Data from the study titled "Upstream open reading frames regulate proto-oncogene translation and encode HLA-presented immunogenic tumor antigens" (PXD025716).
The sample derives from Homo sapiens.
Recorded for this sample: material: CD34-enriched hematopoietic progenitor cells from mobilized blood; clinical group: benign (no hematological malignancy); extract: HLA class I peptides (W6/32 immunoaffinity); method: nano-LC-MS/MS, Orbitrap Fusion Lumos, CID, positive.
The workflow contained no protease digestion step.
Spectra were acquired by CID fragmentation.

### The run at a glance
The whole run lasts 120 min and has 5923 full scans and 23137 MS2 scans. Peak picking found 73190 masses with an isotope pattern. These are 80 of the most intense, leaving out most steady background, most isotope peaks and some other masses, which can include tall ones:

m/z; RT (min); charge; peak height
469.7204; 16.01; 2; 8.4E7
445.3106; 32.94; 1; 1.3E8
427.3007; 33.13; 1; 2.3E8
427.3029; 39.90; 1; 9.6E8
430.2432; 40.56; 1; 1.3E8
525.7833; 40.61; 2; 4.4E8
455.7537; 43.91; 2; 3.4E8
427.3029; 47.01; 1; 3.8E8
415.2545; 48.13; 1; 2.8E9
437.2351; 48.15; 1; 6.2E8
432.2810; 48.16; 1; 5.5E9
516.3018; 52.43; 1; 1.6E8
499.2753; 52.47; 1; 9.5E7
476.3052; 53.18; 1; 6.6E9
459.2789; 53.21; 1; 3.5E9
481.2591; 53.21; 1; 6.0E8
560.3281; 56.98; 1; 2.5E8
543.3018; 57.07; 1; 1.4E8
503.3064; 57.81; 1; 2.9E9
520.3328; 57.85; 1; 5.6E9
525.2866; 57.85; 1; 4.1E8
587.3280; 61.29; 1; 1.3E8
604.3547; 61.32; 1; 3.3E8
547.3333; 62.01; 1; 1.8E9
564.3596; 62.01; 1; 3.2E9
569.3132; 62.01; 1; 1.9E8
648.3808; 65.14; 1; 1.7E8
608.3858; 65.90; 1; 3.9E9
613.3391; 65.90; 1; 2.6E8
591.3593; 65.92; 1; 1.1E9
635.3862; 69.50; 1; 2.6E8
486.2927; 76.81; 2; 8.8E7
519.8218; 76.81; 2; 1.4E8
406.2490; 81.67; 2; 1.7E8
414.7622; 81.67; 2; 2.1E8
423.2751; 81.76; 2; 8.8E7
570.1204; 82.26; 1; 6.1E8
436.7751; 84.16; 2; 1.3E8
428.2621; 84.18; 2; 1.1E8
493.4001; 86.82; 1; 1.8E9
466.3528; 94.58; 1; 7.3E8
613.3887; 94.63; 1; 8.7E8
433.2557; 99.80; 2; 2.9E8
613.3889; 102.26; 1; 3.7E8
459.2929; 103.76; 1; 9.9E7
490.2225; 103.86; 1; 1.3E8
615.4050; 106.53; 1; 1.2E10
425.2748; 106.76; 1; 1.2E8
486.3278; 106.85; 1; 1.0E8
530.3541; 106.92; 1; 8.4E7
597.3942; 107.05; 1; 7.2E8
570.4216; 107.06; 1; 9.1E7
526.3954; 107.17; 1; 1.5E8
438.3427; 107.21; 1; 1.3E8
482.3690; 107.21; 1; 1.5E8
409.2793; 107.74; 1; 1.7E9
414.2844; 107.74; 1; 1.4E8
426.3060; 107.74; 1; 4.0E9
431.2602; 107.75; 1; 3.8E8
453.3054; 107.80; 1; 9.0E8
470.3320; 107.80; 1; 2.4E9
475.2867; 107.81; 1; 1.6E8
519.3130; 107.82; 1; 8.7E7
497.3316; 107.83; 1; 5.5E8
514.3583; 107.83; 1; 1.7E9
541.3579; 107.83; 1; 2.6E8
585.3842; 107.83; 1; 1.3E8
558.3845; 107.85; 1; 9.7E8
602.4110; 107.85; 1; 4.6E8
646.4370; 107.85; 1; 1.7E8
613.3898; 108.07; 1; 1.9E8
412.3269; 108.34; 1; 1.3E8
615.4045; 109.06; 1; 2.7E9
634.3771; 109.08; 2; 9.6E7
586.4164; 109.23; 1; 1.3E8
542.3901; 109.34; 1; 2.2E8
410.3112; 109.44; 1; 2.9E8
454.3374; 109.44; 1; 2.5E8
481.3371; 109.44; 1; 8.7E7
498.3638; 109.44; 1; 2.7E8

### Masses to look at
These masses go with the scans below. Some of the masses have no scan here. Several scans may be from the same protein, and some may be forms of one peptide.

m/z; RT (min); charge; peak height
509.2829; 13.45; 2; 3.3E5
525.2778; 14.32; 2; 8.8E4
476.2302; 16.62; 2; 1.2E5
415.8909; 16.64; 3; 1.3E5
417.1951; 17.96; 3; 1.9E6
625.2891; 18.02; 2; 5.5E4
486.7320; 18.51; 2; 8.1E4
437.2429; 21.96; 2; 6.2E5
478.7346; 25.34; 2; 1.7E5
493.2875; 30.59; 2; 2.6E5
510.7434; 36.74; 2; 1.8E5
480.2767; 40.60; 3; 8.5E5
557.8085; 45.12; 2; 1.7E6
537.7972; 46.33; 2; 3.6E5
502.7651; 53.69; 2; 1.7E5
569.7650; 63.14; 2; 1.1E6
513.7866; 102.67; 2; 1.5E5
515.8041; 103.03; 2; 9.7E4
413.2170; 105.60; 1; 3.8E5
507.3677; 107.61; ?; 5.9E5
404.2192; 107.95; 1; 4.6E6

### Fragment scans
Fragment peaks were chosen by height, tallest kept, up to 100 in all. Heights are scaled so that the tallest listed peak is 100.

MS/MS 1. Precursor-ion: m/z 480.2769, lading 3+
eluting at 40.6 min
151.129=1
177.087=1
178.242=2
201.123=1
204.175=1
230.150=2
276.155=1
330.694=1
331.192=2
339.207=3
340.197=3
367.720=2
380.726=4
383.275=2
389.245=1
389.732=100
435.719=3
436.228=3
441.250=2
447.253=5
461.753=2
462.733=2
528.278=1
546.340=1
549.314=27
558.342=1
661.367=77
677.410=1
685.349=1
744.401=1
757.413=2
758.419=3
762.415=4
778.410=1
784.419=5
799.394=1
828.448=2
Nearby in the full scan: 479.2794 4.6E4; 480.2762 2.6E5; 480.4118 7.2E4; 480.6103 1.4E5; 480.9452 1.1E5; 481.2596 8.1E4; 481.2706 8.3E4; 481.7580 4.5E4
Assignment: RLIYDTKGRFAV
ID confidence: 90%
From: Small ribosomal subunit protein eS4, X isoform (RPS4X, P62701)
Assignments:
y7++	389.732
b5+	661.367
y5+	549.314
y7-H2O++	380.726
b6+	762.415
y6++	339.207
internal TK	230.150
b3+	383.275
y6+	677.410
b4+	546.340
b6-H2O+	744.401
y6-NH3++	330.694

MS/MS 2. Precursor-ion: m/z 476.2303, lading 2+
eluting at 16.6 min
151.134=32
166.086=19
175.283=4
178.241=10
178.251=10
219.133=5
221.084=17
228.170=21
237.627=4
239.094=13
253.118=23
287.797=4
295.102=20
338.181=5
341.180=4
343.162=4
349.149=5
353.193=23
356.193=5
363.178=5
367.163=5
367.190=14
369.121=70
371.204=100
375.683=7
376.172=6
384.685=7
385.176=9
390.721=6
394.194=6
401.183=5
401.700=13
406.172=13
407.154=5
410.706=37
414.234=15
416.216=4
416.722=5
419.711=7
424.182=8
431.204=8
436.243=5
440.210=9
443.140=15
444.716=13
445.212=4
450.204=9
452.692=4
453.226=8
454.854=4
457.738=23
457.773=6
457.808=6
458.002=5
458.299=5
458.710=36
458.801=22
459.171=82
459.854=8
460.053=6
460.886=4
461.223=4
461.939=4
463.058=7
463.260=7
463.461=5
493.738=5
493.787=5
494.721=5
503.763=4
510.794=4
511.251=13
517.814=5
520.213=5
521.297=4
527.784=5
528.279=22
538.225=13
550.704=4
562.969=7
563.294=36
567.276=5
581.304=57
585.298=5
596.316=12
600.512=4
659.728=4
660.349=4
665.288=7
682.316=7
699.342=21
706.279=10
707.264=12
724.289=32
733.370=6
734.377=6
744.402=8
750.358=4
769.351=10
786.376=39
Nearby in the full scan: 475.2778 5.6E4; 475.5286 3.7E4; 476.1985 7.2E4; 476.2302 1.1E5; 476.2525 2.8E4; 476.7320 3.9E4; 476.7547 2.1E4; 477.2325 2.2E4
Assignment: VKDANGNSF
ID confidence: 99%
From: Small ribosomal subunit protein eS4, X isoform (RPS4X, P62701) (or a close relative)
Assignments:
b8+	786.376
y7+	724.289
y2+	253.118
b5+	528.279
b7+	699.342
b2+	228.170
y1+	166.086
b4+	414.234
y5+	538.225
y4-H2O+	406.172
b5-NH3+	511.251
y7-NH3+	707.264
y7-H2O+	706.279
b8-NH3+	769.351
b8-NH3++	385.176
y4+	424.182
b8-H2O++	384.685
b7-NH3+	682.316
b6+	585.298
y4-NH3+	407.154
y5-H2O+	520.213
y3-H2O+	349.149
y3+	367.163
Probably co-isolated: VRDPGAHSL/2 at m/z 476.25, with y2+ 219.133, y3+ 356.193, b3+ 371.204, y6+ 581.304, b6+ 596.316, b7+ 733.370

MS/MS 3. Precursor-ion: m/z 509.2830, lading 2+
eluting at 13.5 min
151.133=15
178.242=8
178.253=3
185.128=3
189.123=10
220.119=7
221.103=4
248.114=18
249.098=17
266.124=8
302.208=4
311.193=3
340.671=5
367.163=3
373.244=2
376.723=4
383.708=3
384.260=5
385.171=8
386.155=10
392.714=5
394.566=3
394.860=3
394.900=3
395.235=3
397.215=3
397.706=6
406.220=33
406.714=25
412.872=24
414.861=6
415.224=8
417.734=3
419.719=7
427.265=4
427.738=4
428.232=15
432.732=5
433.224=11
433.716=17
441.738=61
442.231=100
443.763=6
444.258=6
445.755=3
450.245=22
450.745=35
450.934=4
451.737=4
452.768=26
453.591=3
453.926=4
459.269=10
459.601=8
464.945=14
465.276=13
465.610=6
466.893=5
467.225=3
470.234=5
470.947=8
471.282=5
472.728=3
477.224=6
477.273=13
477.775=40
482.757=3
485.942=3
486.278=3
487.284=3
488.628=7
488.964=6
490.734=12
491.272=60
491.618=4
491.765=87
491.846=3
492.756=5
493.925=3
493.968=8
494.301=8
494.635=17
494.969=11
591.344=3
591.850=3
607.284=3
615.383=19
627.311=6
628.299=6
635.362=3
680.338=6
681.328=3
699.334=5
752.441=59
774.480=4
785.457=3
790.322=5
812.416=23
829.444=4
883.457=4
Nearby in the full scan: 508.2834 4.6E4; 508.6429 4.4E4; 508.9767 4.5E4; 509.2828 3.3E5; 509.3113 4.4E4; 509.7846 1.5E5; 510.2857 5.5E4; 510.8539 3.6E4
Assignment: QHHNKALAV
ID confidence: 99%
From: Cytoskeleton-associated protein 5 (CKAP5, Q14008)
Assignments:
b8-NH3++	442.231
b8-H2O++	441.738
y7+	752.441
b8++	450.745
b7-H2O++	406.220
b7-NH3++	406.714
b7-NH3+	812.416
y6+	615.383
b2-H2O+	248.114
b2-NH3+	249.098
y2+	189.123
b3-NH3+	386.155
b7++	415.224
b3-H2O+	385.171
b2+	266.124
b5-H2O+	627.311
b5-NH3+	628.299
internal KALA	384.260
b6-NH3+	699.334
y7++	376.723
y3+	302.208
b7+	829.444
internal NKAL	427.265
b8-NH3+	883.457
internal AL	185.128
y4+	373.244

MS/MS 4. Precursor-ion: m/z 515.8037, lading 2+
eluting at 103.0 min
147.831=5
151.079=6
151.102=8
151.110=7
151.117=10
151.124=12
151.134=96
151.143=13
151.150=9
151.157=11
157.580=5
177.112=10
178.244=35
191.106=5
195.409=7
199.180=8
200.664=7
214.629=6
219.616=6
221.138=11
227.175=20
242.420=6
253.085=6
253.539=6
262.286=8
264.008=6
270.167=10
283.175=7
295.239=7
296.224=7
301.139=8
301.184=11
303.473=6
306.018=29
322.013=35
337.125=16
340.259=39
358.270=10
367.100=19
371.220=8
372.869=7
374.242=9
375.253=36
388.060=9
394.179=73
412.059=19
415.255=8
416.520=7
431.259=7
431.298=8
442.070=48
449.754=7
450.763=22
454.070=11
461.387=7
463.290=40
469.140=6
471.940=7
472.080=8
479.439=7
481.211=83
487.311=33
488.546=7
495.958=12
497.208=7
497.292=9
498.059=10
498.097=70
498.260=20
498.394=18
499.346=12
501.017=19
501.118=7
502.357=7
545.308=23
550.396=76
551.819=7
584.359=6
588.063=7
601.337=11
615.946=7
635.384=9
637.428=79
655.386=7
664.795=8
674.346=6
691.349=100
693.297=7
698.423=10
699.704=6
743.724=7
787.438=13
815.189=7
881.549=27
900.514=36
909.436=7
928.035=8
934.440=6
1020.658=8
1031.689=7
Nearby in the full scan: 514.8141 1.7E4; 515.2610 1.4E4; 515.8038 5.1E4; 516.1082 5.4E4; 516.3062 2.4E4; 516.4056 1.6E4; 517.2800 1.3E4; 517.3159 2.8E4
Assignment: LLLPISPFM
ID confidence: 99%
From: NADH-ubiquinone oxidoreductase chain 2 (MT-ND2, P03891)
Assignments:
y6+	691.349
y4+	481.211
b6+	637.428
b5+	550.396
y3+	394.179
b3+	340.259
b8+	881.549
b2+	227.175
a2+	199.180
Probably co-isolated: FLNGLEILL/2 at m/z 516.31, with y3+ 358.270, y4+ 487.311, b5+ 545.308, b6+ 674.346, b7+ 787.438, b8+ 900.514

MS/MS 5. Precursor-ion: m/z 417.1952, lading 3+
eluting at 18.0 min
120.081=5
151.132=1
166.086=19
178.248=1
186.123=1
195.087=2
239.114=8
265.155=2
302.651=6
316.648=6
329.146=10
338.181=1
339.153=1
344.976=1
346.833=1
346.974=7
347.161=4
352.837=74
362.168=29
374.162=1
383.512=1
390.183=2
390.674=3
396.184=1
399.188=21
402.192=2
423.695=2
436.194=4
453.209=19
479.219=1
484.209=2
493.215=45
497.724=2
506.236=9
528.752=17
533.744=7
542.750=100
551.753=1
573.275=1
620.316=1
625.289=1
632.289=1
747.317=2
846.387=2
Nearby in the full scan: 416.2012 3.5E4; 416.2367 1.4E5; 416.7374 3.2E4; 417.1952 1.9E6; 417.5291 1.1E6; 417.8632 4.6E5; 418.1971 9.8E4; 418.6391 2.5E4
Assignment: THVDSHGHNVF
ID confidence: 99%
From: DNA replication licensing factor MCM2 (MCM2, P49736)
Assignments:
b10++	542.750
b9++	493.215
y3-NH3+	362.168
y7++	399.188
y1+	166.086
b4+	453.209
y9++	506.236
b2+	239.114
b10-H2O++	533.744
immonium F	120.081
b8++	436.194
y6-NH3++	347.161
y7-NH3++	390.674
internal HG	195.087
b9-H2O++	484.209
y2+	265.155
y9-NH3++	497.724
y7-H2O++	390.183
b3+	338.181
b6++	339.153
precursor++	625.289
y10+++	383.512
y5+	573.275

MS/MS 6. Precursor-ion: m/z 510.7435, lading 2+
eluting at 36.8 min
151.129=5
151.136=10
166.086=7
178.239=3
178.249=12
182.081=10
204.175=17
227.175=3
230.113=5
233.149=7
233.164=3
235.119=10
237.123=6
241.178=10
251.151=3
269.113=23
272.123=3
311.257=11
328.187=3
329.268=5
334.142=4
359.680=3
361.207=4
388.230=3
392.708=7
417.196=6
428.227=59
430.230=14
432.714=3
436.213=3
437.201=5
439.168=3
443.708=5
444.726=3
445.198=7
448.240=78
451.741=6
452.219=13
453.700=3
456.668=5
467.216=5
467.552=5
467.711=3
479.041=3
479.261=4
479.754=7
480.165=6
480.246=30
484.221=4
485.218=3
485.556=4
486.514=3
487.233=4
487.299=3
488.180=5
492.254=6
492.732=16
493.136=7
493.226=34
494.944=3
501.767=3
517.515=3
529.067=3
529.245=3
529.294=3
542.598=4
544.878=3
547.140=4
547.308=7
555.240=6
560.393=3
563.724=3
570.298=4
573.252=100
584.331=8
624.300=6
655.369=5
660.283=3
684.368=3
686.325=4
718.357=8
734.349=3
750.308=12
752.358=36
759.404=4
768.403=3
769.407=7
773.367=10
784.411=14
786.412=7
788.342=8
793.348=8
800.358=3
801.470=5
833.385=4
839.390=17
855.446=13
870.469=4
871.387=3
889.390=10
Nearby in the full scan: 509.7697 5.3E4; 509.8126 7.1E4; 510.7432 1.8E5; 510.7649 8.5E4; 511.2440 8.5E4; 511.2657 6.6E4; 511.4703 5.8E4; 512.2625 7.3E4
Assignment: TQDEVSQTL
ID confidence: 99%
From: Charged multivesicular body protein 7 (CHMP7, Q8WUX9)
Assignments:
b5+	573.252
y4+	448.240
y4-H2O+	430.230
b8+	889.390
y7-H2O+	773.367
b7+	788.342
y5+	547.308
y2+	233.149
b5-H2O+	555.240
b2+	230.113
y3+	361.207
y5-H2O+	529.294
b6+	660.283
b8-H2O+	871.387

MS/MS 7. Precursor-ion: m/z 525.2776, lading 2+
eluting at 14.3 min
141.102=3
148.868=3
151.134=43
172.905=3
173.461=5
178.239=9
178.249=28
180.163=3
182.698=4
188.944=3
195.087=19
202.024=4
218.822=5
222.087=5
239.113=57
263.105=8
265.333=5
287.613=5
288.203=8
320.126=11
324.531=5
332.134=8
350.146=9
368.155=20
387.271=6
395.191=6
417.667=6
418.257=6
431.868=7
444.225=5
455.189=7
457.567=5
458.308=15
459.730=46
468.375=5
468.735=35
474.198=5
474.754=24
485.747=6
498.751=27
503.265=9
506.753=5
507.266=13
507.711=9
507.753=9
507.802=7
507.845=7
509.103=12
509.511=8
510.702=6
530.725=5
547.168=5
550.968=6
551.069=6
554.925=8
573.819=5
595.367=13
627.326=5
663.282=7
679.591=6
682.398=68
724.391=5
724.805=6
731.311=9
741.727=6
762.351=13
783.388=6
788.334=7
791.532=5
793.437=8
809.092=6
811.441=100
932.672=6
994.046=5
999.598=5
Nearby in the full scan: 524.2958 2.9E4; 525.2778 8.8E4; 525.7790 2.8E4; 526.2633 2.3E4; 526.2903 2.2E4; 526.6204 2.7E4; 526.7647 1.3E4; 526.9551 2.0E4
Assignment: THESHAVRL
ID confidence: 99%
From: Microtubule cross-linking factor 2 (MTCL2, O94964)
Assignments:
y7+	811.441
y6+	682.398
b2+	239.113
b8++	459.730
y8++	474.754
b3+	368.155
y4+	458.308
b7+	762.351
y5+	595.367
b3-H2O+	350.146
y2+	288.203
y7-H2O+	793.437
b4+	455.189
b6+	663.282
y3+	387.271

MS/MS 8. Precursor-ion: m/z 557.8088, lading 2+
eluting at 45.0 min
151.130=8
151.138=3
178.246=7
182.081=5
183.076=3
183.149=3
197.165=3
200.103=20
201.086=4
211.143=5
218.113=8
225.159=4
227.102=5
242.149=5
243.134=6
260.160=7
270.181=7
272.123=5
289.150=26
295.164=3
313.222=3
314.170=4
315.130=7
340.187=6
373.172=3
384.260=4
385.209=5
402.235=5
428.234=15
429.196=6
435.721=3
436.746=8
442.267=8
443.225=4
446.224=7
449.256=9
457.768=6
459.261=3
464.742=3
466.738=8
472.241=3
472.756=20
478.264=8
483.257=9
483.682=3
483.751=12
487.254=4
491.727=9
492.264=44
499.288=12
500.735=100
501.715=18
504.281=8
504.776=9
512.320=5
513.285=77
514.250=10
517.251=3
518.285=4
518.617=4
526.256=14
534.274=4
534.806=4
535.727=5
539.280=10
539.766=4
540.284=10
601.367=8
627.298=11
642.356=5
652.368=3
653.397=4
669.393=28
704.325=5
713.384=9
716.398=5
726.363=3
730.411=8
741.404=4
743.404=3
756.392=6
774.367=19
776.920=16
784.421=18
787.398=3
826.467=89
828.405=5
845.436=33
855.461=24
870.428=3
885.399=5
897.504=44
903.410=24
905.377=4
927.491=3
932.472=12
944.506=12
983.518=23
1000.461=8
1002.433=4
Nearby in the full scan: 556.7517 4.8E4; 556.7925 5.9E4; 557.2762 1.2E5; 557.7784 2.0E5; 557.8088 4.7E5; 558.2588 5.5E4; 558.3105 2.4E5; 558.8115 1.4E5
Assignment: GLVDEKALAQA
ID confidence: 99%
From: C-terminal-binding protein 1 (CTBP1, Q13363) (or a close relative)
Assignments:
b8+	826.467
b10++	513.285
b9+	897.504
y8+	845.436
y3+	289.150
y9++	472.756
y2-H2O+	200.103
y9+	944.506
b5+	514.250
b7+	713.384
b10-NH3++	504.776
b9++	449.256
y6+	601.367
y2+	218.113
internal EKAL	442.267
b10-H2O++	504.281
y7+	730.411
b3+	270.181
y8-NH3+	828.405
b4+	385.209
y4+	402.235
y3-NH3+	272.123
internal KALA	384.260
y2-NH3+	201.086
internal VDEK	472.241
internal DEK	373.172
internal KAL	313.222

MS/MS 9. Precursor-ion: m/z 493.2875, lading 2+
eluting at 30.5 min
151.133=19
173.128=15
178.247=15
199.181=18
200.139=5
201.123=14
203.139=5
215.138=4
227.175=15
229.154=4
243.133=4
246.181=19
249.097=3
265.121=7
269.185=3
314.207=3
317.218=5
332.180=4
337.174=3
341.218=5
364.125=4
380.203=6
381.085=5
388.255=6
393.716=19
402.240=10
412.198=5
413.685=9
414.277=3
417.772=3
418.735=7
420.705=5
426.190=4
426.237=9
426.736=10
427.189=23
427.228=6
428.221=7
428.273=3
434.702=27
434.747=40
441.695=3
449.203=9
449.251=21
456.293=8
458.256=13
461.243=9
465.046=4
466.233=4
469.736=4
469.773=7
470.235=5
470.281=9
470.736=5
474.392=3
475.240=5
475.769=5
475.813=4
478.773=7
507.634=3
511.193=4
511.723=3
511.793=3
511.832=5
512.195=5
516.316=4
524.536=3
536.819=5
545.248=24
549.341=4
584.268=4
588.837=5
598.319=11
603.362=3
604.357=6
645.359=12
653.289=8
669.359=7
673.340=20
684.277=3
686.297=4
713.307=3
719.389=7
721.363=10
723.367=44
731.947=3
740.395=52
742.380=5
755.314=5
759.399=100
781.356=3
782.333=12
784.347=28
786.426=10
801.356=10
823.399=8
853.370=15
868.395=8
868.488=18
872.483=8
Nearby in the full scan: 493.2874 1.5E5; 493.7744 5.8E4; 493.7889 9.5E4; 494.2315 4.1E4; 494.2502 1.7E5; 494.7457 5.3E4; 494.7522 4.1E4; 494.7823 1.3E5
Assignment: ILNEQAAKV
ID confidence: 99%
From: DNA mismatch repair protein Msh3 (MSH3, P20585)
Assignments:
y7+	759.399
b7+	740.395
b7-NH3+	723.367
b8++	434.747
y2+	246.181
b8+	868.488
a2+	199.181
b2+	227.175
y6+	645.359
b5+	598.319
b8-NH3++ 13C	426.736
b8-NH3++	426.237
y8+	872.483
b6+	669.359
y4+	388.255
y7++	380.203
y3+	317.218
b3+	341.218
y5+	516.316
y2-NH3+	229.154
Probably co-isolated: SLIKGNFHA/2 at m/z 493.77, with b2+ 201.123, b3+ 314.207, y5+ 545.248, y6+ 673.340, y7+ 786.426

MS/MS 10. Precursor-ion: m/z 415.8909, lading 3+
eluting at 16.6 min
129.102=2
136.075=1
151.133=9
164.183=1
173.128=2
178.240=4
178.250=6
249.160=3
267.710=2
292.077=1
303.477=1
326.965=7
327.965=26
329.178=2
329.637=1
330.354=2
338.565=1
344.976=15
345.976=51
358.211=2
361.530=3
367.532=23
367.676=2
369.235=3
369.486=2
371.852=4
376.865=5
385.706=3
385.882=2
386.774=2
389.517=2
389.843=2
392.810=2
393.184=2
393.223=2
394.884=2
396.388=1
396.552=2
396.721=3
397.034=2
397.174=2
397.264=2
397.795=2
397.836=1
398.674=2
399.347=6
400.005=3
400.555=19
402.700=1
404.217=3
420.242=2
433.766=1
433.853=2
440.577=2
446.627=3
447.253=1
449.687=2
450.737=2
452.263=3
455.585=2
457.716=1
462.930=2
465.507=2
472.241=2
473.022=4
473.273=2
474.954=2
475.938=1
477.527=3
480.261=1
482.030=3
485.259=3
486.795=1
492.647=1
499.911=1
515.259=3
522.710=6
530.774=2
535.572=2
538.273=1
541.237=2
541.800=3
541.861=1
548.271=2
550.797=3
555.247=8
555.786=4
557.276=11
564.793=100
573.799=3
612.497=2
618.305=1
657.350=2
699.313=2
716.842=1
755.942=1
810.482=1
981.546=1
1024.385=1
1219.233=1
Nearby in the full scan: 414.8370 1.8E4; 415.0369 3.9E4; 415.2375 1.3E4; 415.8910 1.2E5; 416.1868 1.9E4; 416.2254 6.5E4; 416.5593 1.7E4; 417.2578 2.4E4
Assignment: YLRSHKDEVV
ID confidence: 99%
From: Ras GTPase-activating-like protein IQGAP1 (IQGAP1, P46940)
Assignments:
b9++	564.793
b9-H2O++	555.786
y8++	485.259
b8++	515.259
y9++	541.800
a2+	249.160
b7++	450.737
b5+	657.350
b5++	329.178
b6++	393.223
internal KDEV	472.241
immonium Y	136.075

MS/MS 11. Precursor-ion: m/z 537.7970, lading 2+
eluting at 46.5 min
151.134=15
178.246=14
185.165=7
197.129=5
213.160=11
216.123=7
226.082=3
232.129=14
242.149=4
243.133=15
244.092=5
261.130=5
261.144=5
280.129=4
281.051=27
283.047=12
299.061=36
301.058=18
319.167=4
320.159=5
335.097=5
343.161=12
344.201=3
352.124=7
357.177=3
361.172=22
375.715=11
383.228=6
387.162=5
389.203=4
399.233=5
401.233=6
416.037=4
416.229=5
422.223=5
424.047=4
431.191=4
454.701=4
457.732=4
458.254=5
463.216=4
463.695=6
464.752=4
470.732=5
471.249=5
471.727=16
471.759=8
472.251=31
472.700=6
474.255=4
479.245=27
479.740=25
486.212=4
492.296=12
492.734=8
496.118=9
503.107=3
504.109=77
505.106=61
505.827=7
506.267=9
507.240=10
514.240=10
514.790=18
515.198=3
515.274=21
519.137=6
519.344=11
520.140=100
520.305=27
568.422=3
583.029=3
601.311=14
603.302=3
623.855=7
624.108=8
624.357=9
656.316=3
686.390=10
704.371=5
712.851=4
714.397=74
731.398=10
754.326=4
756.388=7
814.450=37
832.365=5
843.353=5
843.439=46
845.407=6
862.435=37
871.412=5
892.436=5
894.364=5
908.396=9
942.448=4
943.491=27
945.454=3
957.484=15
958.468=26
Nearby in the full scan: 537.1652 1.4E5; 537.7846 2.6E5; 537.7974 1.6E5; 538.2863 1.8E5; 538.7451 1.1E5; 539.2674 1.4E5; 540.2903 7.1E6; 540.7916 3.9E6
Assignment: VLMKDVQEI
ID confidence: 99%
From: Protein LLP homolog (LLPH, Q9BRT6)
Assignments:
b7+	814.450
y7+	862.435
b8++	472.251
b8+	943.491
y2-H2O+	243.133
b2+	213.160
b6+	686.390
y6+	731.398
a2+	185.165
y7-NH3+	845.407
y4-NH3+	471.249
y2+	261.144
y3+	389.203
y5+	603.302
b3+	344.201
Probably co-isolated: RIMEAIENV/2 at m/z 537.78, with y2+ 232.129, y3+ 361.172, b3+ 401.233, y4+ 474.255, b5+ 601.311, b6+ 714.397, b7+ 843.439, b8+ 957.484

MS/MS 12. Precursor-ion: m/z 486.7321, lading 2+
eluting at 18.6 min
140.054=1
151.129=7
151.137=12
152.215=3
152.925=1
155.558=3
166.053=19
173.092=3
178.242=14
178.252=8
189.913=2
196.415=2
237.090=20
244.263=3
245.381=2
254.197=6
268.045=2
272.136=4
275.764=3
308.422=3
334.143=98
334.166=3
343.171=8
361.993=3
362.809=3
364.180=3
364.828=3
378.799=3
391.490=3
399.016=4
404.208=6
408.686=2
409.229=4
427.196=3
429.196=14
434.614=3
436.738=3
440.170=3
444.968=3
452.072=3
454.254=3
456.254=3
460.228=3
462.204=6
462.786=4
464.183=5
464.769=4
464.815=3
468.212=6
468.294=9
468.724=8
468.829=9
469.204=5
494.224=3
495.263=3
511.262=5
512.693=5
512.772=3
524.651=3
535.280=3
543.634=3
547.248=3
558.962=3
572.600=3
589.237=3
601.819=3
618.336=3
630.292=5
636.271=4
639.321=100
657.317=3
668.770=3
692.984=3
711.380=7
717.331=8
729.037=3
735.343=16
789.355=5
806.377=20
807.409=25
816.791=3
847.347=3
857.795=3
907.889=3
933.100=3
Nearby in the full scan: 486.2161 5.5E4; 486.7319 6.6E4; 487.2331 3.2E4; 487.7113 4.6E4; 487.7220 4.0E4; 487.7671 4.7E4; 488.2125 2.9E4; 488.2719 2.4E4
Assignment: DRAPAQPAM(ox)
ID confidence: 99%
From: F-box/LRR-repeat protein 18 (FBXL18, Q96ME1)
Assignments:
b6+	639.321
y3+	334.143
b8+	807.409
y2+	237.090
y1+	166.053
b3+	343.171
y4+	462.204
b8++	404.208
y6+	630.292
b5+	511.262
b2+	272.136
y2-CH4SO+	173.092

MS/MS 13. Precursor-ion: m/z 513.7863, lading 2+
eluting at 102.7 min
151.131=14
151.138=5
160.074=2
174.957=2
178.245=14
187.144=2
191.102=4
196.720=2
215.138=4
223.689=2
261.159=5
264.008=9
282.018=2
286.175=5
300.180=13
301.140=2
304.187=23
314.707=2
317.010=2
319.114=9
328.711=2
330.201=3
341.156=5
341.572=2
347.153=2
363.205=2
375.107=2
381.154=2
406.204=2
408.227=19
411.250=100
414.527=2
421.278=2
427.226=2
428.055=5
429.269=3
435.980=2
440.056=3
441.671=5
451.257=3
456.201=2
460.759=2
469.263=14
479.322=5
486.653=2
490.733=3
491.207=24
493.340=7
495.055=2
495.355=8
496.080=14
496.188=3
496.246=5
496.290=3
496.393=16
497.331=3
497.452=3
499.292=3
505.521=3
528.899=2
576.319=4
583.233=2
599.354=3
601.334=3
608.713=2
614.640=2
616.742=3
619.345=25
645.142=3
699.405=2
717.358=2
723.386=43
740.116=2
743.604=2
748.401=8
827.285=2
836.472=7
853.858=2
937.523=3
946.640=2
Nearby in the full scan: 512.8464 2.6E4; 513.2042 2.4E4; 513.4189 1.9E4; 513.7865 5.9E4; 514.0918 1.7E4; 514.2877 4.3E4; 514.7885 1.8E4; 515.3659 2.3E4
Assignment: FLFPAFLTA
ID confidence: 99%
From: Proteinase-activated receptor 2 (F2RL1, P55085)
Assignments:
b6+	723.386
y6+	619.345
y3+	304.187
b3+	408.227
y7-H2O+	748.401
b7+	836.472
b2+	261.159
y3-H2O+	286.175
y2+	191.102
b5+	576.319
y6-H2O+	601.334
y4+	451.257
b8+	937.523

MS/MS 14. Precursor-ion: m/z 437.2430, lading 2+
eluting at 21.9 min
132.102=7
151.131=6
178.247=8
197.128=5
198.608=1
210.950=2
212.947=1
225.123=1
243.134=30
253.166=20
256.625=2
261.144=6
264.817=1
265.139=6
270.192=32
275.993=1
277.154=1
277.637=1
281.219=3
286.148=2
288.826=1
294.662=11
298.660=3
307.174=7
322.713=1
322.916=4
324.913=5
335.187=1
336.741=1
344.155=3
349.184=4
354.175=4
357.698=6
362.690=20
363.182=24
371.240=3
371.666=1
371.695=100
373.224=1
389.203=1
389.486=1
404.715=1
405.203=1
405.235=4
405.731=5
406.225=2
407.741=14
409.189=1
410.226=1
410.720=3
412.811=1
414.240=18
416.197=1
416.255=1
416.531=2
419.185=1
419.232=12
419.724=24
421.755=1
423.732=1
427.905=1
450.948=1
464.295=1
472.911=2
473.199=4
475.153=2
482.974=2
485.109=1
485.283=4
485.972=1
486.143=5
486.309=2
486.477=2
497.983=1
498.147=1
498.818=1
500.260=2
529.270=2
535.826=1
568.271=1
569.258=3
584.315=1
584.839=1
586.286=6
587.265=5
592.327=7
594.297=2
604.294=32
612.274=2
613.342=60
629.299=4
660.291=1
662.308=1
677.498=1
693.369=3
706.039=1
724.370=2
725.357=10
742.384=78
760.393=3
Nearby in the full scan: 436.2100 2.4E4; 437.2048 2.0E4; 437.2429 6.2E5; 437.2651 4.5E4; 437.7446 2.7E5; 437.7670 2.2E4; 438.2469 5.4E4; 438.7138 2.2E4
Assignment: LRSQQEL
ID confidence: 55%
Other possibilities: LRTGGQEL [20%]
Another sequence also explains some of the peaks.
Assignments (top candidate):
b6++	371.695
b6+	742.384
b5+	613.342
y5+	604.294
b2+	270.192
y2-H2O+	243.134
b6-NH3++	363.182
b6-H2O++	362.690
b2-NH3+	253.166
b6-NH3+	725.357
y1+	132.102
b5++	307.174
y2+	261.144
y5-H2O+	586.286
y5-NH3+	587.265
b4+	485.283
internal SQQE	473.199
y6+	760.393
b5-NH3++	298.660
internal SQQ	344.155
internal RSQQ	500.260
b6-H2O+	724.370
y3+	389.203

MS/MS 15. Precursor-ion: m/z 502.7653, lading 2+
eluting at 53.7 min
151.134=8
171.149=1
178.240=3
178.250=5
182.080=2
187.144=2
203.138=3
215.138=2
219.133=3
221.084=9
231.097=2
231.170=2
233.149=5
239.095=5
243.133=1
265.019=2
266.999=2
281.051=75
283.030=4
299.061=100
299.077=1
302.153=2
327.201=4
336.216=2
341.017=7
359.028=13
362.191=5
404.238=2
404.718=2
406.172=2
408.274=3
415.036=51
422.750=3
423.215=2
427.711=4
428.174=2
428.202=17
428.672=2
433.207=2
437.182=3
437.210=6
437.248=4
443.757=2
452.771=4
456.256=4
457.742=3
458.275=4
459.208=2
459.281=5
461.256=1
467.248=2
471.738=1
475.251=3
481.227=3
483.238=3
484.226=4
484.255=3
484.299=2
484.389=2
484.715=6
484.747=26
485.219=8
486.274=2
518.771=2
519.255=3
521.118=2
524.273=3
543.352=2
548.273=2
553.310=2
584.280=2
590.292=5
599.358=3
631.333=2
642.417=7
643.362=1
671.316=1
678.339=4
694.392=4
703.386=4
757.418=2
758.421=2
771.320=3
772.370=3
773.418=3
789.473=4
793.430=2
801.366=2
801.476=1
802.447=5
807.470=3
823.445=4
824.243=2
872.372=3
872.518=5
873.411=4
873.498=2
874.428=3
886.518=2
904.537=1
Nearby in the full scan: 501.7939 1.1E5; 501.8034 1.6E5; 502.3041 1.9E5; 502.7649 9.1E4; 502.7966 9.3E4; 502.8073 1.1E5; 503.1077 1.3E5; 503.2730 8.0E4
Assignment: MAVLAISHY
ID confidence: 90%
From: Tyrosine-protein kinase JAK1 (JAK1, P23458)
Assignments:
y7+	802.447
y5+	590.292
y6+	703.386
b8+	823.445
y8++	437.248
b6+	599.358
y4+	519.255
y1+	182.080
b3+	302.153
y3+	406.172
b5+	486.274

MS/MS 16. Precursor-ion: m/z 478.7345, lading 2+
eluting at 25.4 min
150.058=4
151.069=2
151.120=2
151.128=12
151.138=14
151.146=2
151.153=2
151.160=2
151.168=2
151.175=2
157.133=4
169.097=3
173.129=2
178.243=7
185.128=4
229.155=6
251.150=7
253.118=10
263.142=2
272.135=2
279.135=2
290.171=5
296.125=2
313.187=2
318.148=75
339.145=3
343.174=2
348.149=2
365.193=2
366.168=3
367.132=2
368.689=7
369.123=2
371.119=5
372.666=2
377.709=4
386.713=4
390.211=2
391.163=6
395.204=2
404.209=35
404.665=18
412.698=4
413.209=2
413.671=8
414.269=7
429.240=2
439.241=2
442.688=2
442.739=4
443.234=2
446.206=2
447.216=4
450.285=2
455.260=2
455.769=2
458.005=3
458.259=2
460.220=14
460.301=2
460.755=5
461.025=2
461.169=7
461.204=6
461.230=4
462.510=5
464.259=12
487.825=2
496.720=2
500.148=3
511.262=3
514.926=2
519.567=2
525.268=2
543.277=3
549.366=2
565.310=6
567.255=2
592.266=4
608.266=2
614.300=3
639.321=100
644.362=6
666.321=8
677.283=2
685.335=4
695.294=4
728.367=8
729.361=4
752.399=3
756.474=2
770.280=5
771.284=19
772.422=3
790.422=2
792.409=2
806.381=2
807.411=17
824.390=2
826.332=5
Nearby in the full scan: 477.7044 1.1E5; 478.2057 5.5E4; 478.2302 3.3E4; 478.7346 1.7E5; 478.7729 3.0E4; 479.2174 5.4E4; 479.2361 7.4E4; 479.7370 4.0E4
Relative to scan 12, this peptide measures about 16.00 Da lighter. The peaks in common include that scan's b2+, b3+, b5+, b6+, b8+ and b8++. Moved by the same mass: that scan's y1+ to 150.058, y3+ to 318.148, y4+ to 446.206, y6+ to 614.300.
Assignment: DRAPAQPAM
ID confidence: 99%
From: F-box/LRR-repeat protein 18 (FBXL18, Q96ME1)
Assignments:
b6+	639.321
y3+	318.148
b8++	404.209
b8+	807.411
b7++	368.689
y1+	150.058
y7+	685.335
internal AP	169.097
y6+	614.300
b5+	511.262
b3+	343.174
b8-H2O++	395.204
y4+	446.206
b2+	272.135

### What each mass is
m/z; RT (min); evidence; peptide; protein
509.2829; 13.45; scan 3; QHHNKALAV; CKAP5
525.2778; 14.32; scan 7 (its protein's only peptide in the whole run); THESHAVRL; MTCL2 (rests on one peptide)
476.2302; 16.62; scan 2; VKDANGNSF; RPS4X (or a close relative)
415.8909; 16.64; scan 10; YLRSHKDEVV; IQGAP1
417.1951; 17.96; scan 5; THVDSHGHNVF; MCM2
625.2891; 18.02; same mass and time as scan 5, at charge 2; THVDSHGHNVF; MCM2
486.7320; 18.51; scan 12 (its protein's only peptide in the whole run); DRAPAQPAM(ox); FBXL18 (rests on one peptide)
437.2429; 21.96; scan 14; LRSQQEL (uncertain); -
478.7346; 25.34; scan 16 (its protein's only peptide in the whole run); DRAPAQPAM; FBXL18 (rests on one peptide)
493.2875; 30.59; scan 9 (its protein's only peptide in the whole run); ILNEQAAKV; MSH3 (rests on one peptide)
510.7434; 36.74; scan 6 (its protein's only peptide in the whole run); TQDEVSQTL; CHMP7 (rests on one peptide)
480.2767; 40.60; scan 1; RLIYDTKGRFAV; RPS4X
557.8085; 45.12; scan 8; GLVDEKALAQA; CTBP1 (or a close relative)
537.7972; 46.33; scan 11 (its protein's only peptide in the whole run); VLMKDVQEI; LLPH (rests on one peptide)
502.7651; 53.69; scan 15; MAVLAISHY; JAK1
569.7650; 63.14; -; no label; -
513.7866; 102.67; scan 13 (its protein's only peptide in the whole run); FLFPAFLTA; F2RL1 (rests on one peptide)
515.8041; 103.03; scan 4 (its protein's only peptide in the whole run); LLLPISPFM; MT-ND2 (rests on one peptide)
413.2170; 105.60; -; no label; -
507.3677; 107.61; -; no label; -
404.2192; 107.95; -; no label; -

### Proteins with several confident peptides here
- Scans 1 and 2: 2 peptides of Small ribosomal subunit protein eS4, X isoform (RPS4X, P62701). These scans cover residues 100-111 and 210-218 of its 263 residues. 1 of the peptides could also come from a close relative.